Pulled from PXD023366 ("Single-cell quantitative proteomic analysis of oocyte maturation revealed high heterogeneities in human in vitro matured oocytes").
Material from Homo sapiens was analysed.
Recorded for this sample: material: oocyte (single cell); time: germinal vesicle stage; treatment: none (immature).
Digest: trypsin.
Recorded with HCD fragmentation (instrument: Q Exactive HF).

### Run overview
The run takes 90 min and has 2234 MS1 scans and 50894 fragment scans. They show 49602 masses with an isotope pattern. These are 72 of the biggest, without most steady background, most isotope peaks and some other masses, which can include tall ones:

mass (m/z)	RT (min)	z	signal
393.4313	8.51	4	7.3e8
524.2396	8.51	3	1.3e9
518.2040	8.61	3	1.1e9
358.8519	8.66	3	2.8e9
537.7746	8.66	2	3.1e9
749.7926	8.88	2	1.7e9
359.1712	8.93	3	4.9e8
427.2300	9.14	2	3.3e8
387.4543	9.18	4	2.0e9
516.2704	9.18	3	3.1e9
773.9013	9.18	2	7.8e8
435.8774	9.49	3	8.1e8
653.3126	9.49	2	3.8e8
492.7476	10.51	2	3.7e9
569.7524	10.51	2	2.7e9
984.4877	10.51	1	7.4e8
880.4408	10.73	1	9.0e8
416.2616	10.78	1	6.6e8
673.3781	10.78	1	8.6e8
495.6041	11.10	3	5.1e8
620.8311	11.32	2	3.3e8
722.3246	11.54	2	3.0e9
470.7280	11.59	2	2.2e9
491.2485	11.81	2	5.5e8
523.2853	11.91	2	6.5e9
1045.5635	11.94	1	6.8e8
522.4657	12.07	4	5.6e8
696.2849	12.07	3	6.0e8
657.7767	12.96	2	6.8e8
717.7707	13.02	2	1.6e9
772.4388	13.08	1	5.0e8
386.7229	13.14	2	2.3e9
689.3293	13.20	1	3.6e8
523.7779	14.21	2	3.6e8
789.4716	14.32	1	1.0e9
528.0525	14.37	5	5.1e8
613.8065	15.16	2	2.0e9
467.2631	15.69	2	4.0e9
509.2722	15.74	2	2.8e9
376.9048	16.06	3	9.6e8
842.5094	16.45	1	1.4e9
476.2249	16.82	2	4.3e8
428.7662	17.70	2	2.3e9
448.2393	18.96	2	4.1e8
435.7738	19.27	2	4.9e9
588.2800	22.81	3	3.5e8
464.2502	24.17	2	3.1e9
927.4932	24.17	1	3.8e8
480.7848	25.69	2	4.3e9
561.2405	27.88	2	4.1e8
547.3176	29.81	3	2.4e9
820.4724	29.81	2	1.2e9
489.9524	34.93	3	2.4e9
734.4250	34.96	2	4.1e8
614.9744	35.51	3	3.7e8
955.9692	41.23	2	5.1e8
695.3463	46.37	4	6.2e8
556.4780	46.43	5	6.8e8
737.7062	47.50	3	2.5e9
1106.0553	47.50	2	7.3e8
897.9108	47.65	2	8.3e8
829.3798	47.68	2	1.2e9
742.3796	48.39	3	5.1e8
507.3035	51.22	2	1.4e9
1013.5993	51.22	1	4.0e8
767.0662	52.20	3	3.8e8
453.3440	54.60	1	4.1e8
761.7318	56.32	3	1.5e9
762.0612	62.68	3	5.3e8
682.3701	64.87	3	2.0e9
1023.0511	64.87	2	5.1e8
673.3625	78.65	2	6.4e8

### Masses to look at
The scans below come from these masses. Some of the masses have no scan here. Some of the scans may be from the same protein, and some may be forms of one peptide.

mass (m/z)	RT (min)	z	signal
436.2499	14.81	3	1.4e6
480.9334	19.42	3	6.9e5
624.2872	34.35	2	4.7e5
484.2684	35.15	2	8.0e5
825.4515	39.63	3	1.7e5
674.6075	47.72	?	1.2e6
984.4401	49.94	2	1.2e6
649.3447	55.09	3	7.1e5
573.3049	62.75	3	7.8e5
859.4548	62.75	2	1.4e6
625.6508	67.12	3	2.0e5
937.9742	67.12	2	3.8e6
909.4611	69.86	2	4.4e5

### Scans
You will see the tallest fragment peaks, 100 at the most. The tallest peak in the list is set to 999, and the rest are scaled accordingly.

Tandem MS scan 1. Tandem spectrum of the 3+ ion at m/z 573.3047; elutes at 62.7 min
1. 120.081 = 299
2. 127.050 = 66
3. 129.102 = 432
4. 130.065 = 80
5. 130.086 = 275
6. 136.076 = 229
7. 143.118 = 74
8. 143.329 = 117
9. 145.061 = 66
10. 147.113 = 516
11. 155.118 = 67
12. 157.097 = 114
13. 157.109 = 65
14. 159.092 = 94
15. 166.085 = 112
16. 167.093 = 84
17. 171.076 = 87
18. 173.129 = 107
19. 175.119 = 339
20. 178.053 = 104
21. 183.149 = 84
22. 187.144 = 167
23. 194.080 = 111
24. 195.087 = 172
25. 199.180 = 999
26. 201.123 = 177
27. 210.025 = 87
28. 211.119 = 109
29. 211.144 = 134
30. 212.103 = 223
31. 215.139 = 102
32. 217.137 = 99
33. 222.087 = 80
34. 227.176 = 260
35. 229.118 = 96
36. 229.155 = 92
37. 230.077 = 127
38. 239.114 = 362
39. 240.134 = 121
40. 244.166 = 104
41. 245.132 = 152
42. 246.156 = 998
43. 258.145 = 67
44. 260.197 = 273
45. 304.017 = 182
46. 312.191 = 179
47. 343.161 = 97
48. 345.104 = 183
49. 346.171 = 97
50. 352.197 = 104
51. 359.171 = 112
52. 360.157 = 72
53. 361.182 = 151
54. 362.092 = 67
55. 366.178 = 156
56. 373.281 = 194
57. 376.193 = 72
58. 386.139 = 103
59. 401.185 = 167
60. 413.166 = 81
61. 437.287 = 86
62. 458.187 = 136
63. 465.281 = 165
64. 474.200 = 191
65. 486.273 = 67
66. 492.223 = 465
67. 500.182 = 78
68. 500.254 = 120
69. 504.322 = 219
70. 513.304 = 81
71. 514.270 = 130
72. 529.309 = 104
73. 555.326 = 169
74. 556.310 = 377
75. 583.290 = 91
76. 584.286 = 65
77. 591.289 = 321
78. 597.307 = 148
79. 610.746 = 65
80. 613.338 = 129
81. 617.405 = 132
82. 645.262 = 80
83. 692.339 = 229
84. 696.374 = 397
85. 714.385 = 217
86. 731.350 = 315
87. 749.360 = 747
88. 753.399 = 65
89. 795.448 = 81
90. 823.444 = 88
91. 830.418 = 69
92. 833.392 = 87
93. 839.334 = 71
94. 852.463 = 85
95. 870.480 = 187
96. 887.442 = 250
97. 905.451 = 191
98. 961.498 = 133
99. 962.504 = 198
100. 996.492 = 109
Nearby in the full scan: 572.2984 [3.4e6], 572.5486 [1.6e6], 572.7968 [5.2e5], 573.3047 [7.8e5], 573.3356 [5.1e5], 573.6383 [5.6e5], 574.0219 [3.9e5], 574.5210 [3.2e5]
What it could be:
1) VPTMALTVGVGTVMDAR, probability 0.99
Explained peaks: 157.109 is y1-H2O | 175.119 is y1 | 240.134 is int(TVG-H2O) | 246.156 is y2 | 258.145 is int(TVG) | 361.182 is y3 | 366.178 is y7-H2O(2+) | 401.185 is int(PTMA) | 492.223 is y4 | 500.254 is b5 | 514.270 is int(PTMAL) | 591.289 is y5 | 613.338 is b6 | 692.339 is y6 | 696.374 is b7-H2O | 714.385 is b7 | 731.350 is y7-H2O | 749.360 is y7 | 795.448 is b8-H2O | 830.418 is y8-H2O | 852.463 is b9-H2O | 870.480 is b9 | 887.442 is y9-H2O | 905.451 is y9

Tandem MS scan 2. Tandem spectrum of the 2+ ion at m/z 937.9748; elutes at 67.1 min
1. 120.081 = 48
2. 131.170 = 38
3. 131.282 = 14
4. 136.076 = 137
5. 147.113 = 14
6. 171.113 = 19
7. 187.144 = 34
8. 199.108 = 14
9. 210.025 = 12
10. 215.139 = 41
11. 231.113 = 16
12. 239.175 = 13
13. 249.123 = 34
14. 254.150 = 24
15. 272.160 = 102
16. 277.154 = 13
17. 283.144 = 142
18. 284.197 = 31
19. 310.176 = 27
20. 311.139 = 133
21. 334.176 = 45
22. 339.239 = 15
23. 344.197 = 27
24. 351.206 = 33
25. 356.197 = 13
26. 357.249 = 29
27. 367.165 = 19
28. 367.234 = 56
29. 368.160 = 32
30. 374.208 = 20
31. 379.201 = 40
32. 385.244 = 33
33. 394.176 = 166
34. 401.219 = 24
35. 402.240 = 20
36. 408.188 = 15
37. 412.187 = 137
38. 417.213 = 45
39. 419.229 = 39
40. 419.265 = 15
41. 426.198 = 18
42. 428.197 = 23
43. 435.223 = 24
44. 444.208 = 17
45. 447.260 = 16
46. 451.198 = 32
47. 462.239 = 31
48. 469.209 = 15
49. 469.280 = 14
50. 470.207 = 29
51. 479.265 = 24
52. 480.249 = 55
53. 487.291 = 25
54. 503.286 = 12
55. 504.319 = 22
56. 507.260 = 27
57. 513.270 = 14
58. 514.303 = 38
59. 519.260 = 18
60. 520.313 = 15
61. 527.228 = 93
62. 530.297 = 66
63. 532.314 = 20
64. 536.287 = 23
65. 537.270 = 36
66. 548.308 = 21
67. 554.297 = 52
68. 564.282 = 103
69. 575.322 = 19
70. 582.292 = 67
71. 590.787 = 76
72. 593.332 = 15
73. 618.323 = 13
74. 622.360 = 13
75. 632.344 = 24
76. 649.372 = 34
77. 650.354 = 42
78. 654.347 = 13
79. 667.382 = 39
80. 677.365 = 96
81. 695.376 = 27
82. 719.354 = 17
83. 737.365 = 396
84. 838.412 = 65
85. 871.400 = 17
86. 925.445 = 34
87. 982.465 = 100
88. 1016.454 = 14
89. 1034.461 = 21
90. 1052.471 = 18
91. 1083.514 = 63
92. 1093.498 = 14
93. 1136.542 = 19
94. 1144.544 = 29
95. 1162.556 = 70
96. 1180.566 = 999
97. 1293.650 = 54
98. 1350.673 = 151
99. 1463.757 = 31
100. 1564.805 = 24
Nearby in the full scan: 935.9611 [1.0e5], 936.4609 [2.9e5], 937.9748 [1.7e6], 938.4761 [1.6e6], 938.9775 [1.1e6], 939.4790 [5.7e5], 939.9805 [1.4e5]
What it could be:
1) YFTLGLPTGSTPLGC[Carbamidomethyl]YK, probability 0.99
Explained peaks: 120.081 is immonium F | 136.076 is immonium Y | 147.113 is y1 | 171.113 is int(LG) | 187.144 is int(TL-CO) | 199.108 is int(PT) | 215.139 is int(TL) | 231.113 is int(FT-H2O) | 249.123 is int(FT) | 254.150 is int(TLG-H2O) | 272.160 is int(TLG) | 283.144 is a2 | 284.197 is int(LGL) | 310.176 is y2 | 311.139 is b2 | 385.244 is int(TLGL) | 394.176 is b3-H2O | 412.187 is b3 | 419.229 is int(FTLG) | 428.197 is int(PLGC[Carbamidomethyl]) | 444.208 is int(PTGST) | 470.207 is y3 | 507.260 is b4-H2O | 527.228 is y4 | 554.297 is a5 | 564.282 is b5-H2O | 582.292 is b5 | 590.787 is y11(2+) | 667.382 is a6 | 677.365 is b6-H2O | 695.376 is b6 | 737.365 is y6 | 838.412 is y7 | 925.445 is y8 | 982.465 is y9 | 1083.514 is y10 | 1162.556 is y11-H2O | 1180.566 is y11 | 1293.650 is y12 | 1350.673 is y13 | 1463.757 is y14 | 1564.805 is y15

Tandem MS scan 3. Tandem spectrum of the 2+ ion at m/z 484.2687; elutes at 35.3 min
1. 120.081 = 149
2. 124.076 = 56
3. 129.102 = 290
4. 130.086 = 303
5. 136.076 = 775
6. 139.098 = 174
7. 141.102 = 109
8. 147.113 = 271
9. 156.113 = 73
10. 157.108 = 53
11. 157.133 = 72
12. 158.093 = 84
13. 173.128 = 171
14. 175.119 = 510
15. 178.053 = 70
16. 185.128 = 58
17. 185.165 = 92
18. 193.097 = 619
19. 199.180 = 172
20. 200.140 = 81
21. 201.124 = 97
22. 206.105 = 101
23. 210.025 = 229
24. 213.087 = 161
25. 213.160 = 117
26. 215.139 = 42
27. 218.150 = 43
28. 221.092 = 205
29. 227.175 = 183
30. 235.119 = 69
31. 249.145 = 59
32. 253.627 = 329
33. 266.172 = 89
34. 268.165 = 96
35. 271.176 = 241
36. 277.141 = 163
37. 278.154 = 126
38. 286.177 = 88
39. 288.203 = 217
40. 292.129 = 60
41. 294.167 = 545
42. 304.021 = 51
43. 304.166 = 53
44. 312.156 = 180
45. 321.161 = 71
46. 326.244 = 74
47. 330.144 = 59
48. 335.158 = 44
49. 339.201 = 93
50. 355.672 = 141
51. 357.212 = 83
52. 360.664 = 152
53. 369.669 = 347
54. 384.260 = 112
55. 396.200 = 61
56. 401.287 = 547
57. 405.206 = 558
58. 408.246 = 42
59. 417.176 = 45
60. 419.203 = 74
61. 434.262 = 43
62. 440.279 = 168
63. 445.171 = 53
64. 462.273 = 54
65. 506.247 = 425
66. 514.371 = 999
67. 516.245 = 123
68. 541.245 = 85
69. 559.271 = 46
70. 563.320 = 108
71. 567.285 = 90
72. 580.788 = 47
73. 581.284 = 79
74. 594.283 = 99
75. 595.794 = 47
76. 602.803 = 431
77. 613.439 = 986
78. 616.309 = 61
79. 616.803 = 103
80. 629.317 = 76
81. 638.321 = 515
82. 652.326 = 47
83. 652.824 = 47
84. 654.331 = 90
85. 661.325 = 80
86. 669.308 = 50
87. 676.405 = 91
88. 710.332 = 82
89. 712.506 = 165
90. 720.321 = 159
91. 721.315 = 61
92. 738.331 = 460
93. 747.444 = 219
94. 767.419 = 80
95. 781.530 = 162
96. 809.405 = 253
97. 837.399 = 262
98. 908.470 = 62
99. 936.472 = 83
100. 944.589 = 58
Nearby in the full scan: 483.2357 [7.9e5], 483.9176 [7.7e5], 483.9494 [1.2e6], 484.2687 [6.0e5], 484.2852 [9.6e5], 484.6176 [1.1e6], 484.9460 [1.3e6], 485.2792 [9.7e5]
What it could be:
1) GYALTAIMK, probability 0.99
Explained peaks: 129.102 is y1-H2O | 130.086 is y1-NH3 | 136.076 is immonium Y | 147.113 is y1 | 193.097 is a2 | 221.092 is b2 | 278.154 is y2 | 292.129 is b3 | 462.273 is y4 | 563.320 is y5 | 676.405 is y6 | 747.444 is y7

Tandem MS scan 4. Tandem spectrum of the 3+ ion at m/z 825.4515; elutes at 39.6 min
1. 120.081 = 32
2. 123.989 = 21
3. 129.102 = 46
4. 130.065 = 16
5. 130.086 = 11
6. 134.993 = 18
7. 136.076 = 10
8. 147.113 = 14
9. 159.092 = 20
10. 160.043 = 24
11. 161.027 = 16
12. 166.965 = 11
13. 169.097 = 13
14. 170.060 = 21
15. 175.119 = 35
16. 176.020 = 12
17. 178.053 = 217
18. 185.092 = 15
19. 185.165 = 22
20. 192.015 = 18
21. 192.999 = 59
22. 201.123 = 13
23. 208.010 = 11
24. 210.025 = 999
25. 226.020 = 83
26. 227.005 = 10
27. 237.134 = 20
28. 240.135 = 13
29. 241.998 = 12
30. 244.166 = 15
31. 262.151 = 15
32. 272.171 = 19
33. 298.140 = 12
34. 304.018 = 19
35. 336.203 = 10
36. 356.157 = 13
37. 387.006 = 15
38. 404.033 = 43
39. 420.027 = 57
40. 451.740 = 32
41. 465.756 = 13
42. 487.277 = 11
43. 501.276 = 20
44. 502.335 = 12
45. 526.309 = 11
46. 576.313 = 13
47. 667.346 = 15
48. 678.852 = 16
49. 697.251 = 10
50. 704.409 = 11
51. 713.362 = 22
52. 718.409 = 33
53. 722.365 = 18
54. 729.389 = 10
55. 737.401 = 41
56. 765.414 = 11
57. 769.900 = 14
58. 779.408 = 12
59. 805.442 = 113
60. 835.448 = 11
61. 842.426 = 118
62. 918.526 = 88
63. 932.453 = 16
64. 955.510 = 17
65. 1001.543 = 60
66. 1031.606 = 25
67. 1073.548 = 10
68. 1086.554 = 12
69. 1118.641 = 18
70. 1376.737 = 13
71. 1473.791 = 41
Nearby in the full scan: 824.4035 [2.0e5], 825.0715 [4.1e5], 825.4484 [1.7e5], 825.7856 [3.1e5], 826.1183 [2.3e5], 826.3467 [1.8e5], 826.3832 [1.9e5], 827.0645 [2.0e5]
What it could be:
1) APEKPLHEVPSGNSLLSSETILR, probability 0.99
Explained peaks: 169.097 is b2 | 175.119 is y1 | 262.151 is b5(2+) | 298.140 is b3 | 356.157 is int(PSGN) | 451.740 is b8(2+) | 501.276 is b9(2+) | 502.335 is y4 | 576.313 is int(PLHEV) | 678.852 is b13(2+) | 713.362 is b14-H2O(2+) | 718.409 is y6 | 722.365 is b14(2+) | 737.401 is y14(2+) | 769.900 is b15-H2O(2+) | 805.442 is y7 | 835.448 is b16(2+) | 918.526 is y8 | 1001.543 is b9 | 1031.606 is y9 | 1118.641 is y10 | 1376.737 is y13 | 1473.791 is y14

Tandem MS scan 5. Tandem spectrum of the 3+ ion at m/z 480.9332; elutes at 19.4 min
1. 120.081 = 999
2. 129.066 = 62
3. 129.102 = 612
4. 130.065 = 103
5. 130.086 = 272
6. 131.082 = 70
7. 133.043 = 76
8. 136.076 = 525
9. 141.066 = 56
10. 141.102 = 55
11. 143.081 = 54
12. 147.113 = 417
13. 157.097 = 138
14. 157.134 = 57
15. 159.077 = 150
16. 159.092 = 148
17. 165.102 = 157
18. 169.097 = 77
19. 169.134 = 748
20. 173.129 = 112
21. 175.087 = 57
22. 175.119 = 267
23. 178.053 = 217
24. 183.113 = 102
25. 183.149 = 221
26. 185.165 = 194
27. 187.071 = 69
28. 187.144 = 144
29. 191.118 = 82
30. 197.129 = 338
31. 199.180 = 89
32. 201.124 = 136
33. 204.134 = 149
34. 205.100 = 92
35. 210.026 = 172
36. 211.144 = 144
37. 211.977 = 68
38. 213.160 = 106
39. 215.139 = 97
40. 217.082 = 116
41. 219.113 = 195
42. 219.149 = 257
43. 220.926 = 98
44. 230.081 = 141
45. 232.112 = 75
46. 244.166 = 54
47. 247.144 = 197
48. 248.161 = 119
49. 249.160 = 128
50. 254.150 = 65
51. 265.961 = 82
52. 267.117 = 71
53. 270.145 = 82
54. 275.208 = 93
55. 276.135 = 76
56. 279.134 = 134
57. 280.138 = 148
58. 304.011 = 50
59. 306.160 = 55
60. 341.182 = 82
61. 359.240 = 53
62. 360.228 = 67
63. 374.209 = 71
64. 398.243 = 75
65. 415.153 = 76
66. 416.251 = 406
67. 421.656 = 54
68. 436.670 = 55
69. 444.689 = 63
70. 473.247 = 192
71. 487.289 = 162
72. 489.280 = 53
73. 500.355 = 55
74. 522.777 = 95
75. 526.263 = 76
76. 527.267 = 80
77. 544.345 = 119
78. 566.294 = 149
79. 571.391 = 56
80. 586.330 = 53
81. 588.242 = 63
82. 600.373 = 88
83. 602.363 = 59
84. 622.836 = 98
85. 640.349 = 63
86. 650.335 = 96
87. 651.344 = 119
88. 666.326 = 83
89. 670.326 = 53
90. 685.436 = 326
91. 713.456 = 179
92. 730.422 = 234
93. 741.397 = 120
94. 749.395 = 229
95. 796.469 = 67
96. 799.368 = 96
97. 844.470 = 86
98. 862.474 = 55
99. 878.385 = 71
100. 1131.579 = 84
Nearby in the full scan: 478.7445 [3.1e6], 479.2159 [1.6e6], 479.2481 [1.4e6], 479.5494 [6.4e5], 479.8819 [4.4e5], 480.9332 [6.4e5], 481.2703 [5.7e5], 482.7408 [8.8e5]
What it could be:
1) PVISAENWKPATK, probability 0.99
Explained peaks: 129.102 is y1-H2O | 130.086 is y1-NH3 | 147.113 is y1 | 159.092 is immonium W | 169.134 is a2 | 197.129 is b2 | 248.161 is y2 | 270.145 is int(PAT) | 398.243 is y4-H2O | 416.251 is y4 | 522.777 is y9(2+) | 544.345 is y5 | 566.294 is y10(2+) | 622.836 is y11(2+) | 730.422 is y6 | 844.470 is y7 | 1131.579 is y10

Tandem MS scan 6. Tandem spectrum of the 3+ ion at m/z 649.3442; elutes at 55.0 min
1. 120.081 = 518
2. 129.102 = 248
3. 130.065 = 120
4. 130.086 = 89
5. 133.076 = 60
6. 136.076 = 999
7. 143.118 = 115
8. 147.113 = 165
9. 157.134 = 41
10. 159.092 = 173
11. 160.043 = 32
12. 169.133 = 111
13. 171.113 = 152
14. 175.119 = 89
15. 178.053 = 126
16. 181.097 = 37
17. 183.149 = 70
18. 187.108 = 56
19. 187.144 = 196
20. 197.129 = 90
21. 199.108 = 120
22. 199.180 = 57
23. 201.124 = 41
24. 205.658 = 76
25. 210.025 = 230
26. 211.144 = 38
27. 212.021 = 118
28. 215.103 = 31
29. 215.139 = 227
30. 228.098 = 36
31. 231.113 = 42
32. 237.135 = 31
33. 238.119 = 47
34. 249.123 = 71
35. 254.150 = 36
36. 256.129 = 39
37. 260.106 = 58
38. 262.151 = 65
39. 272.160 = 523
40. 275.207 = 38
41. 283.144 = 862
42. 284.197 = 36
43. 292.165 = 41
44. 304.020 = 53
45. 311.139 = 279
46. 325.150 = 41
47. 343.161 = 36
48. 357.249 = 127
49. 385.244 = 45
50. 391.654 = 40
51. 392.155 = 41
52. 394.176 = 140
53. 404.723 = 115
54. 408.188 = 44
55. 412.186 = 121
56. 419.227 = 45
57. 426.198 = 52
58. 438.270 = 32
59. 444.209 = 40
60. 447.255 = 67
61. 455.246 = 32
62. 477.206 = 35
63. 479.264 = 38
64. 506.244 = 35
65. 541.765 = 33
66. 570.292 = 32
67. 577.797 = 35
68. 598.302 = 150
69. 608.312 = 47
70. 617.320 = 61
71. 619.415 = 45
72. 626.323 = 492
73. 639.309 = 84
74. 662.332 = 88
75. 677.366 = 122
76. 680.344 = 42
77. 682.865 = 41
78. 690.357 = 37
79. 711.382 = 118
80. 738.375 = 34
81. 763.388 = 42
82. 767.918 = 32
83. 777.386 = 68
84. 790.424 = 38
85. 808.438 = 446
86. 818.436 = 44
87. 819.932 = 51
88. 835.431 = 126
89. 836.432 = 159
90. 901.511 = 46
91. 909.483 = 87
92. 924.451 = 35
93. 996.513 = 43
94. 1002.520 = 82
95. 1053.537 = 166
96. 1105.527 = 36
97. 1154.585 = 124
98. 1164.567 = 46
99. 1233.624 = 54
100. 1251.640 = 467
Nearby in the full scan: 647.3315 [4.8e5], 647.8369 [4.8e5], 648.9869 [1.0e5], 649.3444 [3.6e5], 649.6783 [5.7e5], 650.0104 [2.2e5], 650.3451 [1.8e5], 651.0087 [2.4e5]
Relative to scan 2, the neutral mass is about 71.08 Da heavier. Shared peaks include scan 2's b2, b3 and y1. Moved by the same mass: scan 2's y4 to 598.302 (y5 here), y6 to 808.438 (y7 here), y7 to 909.483 (y8 here), y8 to 996.513 (y9 here), y9 to 1053.537 (y10 here).
What it could be:
1) YFTLGLPTGSTPLGCYKK, probability 0.99
Explained peaks: 120.081 is immonium F | 129.102 is y1-H2O | 130.086 is y1-NH3 | 136.076 is immonium Y | 143.118 is int(LG-CO) | 147.113 is y1 | 171.113 is int(LG) | 181.097 is int(PT-H2O) | 183.149 is int(LP-CO) | 187.144 is int(TL-CO) | 197.129 is int(TL-H2O) | 199.108 is int(PT) | 211.144 is int(LP) | 215.139 is int(TL) | 231.113 is int(FT-H2O) | 238.119 is int(PTG-H2O) | 249.123 is int(FT) | 254.150 is int(TLG-H2O) | 256.129 is int(PTG) | 272.160 is int(TLG) | 275.207 is y2 | 283.144 is a2 | 284.197 is int(LGL) | 292.165 is int(YK) | 311.139 is b2 | 343.161 is int(PTGS) | 385.244 is int(TLGL) | 394.176 is b3-H2O | 404.723 is y7(2+) | 412.186 is b3 | 419.227 is int(FTLG) | 438.270 is y3 | 444.209 is int(PTGST) | 455.246 is y8(2+) | 577.797 is y11(2+) | 598.302 is y5 | 617.320 is y12-H2O(2+) | 626.323 is y12(2+) | 662.332 is int(PLGCYK) | 677.366 is b6-H2O | 682.865 is y13(2+) | 711.382 is y6 | 767.918 is y15(2+) | 808.438 is y7 | 818.436 is y16(2+) | 909.483 is y8 | 996.513 is y9 | 1053.537 is y10 | 1154.585 is y11 | 1233.624 is y12-H2O | 1251.640 is y12

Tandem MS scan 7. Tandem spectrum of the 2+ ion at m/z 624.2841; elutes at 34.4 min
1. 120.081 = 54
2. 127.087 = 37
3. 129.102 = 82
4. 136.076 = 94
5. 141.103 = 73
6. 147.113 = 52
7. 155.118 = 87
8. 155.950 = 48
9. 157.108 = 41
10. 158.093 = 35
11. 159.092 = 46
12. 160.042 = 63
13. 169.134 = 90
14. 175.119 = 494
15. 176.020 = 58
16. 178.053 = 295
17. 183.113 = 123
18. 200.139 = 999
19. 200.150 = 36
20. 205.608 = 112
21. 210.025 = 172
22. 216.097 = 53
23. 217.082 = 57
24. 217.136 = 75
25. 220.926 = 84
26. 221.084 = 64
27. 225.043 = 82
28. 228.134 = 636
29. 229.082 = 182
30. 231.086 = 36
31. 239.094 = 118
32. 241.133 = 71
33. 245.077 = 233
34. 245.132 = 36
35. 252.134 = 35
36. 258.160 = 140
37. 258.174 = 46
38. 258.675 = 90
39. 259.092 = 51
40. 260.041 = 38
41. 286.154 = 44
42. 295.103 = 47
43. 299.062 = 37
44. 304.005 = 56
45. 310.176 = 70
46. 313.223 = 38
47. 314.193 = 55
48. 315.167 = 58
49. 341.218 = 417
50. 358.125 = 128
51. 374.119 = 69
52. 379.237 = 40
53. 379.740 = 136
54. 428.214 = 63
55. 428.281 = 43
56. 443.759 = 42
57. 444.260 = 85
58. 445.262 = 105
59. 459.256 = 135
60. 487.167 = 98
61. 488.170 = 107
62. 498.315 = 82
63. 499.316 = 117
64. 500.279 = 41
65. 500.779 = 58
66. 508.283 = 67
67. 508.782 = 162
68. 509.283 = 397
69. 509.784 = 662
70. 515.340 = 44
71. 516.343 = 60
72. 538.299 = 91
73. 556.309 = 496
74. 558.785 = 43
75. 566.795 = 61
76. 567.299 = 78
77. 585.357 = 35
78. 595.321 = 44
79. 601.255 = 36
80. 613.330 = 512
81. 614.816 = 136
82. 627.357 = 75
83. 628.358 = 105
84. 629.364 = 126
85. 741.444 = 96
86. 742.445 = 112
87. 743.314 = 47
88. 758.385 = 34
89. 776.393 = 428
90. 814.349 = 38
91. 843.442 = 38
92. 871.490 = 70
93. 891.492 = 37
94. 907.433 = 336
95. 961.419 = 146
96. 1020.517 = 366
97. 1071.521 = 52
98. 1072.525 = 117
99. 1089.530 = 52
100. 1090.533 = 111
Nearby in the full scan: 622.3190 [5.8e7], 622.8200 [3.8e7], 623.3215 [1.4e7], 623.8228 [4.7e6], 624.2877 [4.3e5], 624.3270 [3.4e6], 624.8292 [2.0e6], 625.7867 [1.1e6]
What it could be: no peptide assigned

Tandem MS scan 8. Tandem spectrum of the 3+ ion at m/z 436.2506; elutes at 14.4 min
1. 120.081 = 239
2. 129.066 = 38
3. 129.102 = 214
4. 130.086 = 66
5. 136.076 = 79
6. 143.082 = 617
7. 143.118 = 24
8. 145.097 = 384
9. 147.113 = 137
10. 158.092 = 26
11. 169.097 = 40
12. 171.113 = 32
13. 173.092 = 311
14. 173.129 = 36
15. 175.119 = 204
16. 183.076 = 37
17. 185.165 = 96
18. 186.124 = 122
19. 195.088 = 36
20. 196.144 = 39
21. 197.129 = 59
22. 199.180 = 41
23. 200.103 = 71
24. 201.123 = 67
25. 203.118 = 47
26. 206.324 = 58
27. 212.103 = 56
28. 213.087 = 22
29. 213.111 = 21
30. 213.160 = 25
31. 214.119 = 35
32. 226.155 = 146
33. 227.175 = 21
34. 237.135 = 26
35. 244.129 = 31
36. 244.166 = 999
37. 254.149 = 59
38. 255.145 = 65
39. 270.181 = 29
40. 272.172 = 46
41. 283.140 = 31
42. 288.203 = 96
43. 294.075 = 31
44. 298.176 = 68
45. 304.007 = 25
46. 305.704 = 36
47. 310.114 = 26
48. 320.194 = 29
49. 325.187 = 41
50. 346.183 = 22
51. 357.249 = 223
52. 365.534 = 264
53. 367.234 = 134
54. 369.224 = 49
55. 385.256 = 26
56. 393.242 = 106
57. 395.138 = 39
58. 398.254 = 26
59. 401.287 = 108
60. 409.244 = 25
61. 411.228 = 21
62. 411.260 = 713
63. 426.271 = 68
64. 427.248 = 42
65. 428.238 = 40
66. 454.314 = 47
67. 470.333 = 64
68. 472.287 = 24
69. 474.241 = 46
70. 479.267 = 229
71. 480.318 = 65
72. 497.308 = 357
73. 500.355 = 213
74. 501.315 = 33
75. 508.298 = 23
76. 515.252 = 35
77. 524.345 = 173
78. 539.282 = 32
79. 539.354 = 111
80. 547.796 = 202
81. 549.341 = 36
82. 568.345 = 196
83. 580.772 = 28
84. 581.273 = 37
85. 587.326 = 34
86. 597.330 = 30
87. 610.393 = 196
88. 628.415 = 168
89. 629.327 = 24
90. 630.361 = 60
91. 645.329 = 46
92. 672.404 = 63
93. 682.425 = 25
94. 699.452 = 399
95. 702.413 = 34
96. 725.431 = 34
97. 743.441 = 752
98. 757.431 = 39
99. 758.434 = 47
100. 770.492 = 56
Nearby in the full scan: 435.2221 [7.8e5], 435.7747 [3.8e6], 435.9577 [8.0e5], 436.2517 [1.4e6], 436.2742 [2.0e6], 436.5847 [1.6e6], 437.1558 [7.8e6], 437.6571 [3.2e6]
What it could be:
1) LVHGDIFRPPR, probability 0.90
Explained peaks: 120.081 is immonium F | 158.092 is y1-NH3 | 175.119 is y1 | 185.165 is a2 | 213.160 is b2 | 255.145 is y2-NH3 | 272.172 is y2 | 365.534 is y9(3+) | 369.224 is y3 | 393.242 is y6(2+) | 479.267 is y8(2+) | 508.298 is y4-NH3 | 539.282 is y9-NH3(2+) | 547.796 is y9(2+) | 597.330 is y10(2+)

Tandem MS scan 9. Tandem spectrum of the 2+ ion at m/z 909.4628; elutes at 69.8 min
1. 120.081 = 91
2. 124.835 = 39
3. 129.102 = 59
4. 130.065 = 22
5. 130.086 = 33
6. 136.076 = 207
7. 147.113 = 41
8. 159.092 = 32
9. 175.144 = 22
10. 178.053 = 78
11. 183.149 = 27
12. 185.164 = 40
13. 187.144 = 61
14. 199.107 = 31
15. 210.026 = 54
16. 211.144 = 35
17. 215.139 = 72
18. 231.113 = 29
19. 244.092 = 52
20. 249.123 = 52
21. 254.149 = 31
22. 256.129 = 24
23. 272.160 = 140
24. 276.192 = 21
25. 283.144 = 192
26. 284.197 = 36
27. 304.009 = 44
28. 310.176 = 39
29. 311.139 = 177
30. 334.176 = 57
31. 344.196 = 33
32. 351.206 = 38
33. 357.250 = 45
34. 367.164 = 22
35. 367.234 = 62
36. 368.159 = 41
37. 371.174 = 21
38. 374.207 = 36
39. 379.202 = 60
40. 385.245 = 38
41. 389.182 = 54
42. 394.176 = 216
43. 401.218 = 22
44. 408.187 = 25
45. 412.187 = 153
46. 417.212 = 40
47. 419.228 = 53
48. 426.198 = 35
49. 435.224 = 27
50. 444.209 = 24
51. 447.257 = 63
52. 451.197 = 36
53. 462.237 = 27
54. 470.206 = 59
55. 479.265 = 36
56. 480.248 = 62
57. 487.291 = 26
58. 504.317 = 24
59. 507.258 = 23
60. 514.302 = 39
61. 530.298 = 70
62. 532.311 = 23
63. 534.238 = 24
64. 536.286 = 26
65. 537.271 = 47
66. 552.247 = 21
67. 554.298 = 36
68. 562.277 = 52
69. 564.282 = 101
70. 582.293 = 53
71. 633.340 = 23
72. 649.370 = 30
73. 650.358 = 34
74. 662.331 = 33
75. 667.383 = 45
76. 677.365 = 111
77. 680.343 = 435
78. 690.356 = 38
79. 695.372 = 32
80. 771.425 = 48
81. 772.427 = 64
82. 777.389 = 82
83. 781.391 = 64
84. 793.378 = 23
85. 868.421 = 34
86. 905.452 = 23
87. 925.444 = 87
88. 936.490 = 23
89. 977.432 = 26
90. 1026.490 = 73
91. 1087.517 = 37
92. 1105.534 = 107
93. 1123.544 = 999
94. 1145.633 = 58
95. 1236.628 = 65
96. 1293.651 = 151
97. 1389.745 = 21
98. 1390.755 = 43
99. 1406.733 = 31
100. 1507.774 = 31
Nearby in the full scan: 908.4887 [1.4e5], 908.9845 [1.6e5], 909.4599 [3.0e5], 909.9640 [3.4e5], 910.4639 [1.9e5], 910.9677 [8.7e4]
Compared with scan 2, the neutral mass is about 57.02 Da lighter. Shared peaks include that scan's b2, b3, b5, b6, y1 and y2. Moved by the same mass: that scan's y4 to 470.206, y6 to 680.343, y7 to 781.391, y8 to 868.421, y9 to 925.444.
What it could be:
1) YFTLGLPTGSTPLGCYK, probability 0.99
Explained peaks: 120.081 is immonium F | 129.102 is y1-H2O | 130.086 is y1-NH3 | 136.076 is immonium Y | 147.113 is y1 | 183.149 is int(LP-CO) | 187.144 is int(TL-CO) | 199.107 is int(PT) | 211.144 is int(LP) | 215.139 is int(TL) | 231.113 is int(FT-H2O) | 249.123 is int(FT) | 254.149 is int(TLG-H2O) | 256.129 is int(PTG) | 272.160 is int(TLG) | 283.144 is a2 | 284.197 is int(LGL) | 310.176 is y2 | 311.139 is b2 | 371.174 is int(PLGC) | 385.245 is int(TLGL) | 394.176 is b3-H2O | 412.187 is b3 | 419.228 is int(FTLG) | 426.198 is y8-NH3(2+) | 444.209 is int(PTGST) | 470.206 is y4 | 507.258 is b4-H2O | 534.238 is int(PLGCY) | 554.298 is a5 | 562.277 is y11(2+) | 564.282 is b5-H2O | 582.293 is b5 | 667.383 is a6 | 677.365 is b6-H2O | 680.343 is y6 | 695.372 is b6 | 781.391 is y7 | 868.421 is y8 | 925.444 is y9 | 1026.490 is y10 | 1105.534 is y11-H2O | 1123.544 is y11 | 1236.628 is y12 | 1293.651 is y13 | 1406.733 is y14 | 1507.774 is y15

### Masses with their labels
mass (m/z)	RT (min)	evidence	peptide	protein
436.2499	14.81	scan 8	LVHGDIFRPPR	TM9SF2
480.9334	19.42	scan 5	PVISAENWKPATK	UBE2L3 (or a close relative)
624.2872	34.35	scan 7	unknown	-
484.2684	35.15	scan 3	GYALTAIMK	AP1G1 (or a close relative)
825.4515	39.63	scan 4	APEKPLHEVPSGNSLLSSETILR	SH3KBP1
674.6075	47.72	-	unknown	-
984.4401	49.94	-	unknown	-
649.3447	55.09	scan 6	YFTLGLPTGSTPLGCYKK	GNPDA2 (or a close relative)
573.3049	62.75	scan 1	VPTMALTVGVGTVMDAR	GNPDA2 (or a close relative)
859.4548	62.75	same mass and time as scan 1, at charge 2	VPTMALTVGVGTVMDAR	GNPDA2 (or a close relative)
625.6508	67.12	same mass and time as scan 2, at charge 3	YFTLGLPTGSTPLGC[Carbamidomethyl]YK	GNPDA2 (or a close relative)
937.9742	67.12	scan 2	YFTLGLPTGSTPLGC[Carbamidomethyl]YK	GNPDA2 (or a close relative)
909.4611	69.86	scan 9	YFTLGLPTGSTPLGCYK	GNPDA2 (or a close relative)

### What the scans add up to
- Scans 1, 2, 6 and 9: 3 peptides of Glucosamine-6-phosphate deaminase 2 (GNPDA2, Q8TDQ7). These scans cover residues 34-51 and 181-197 of its 276 residues. Each could also come from a close relative.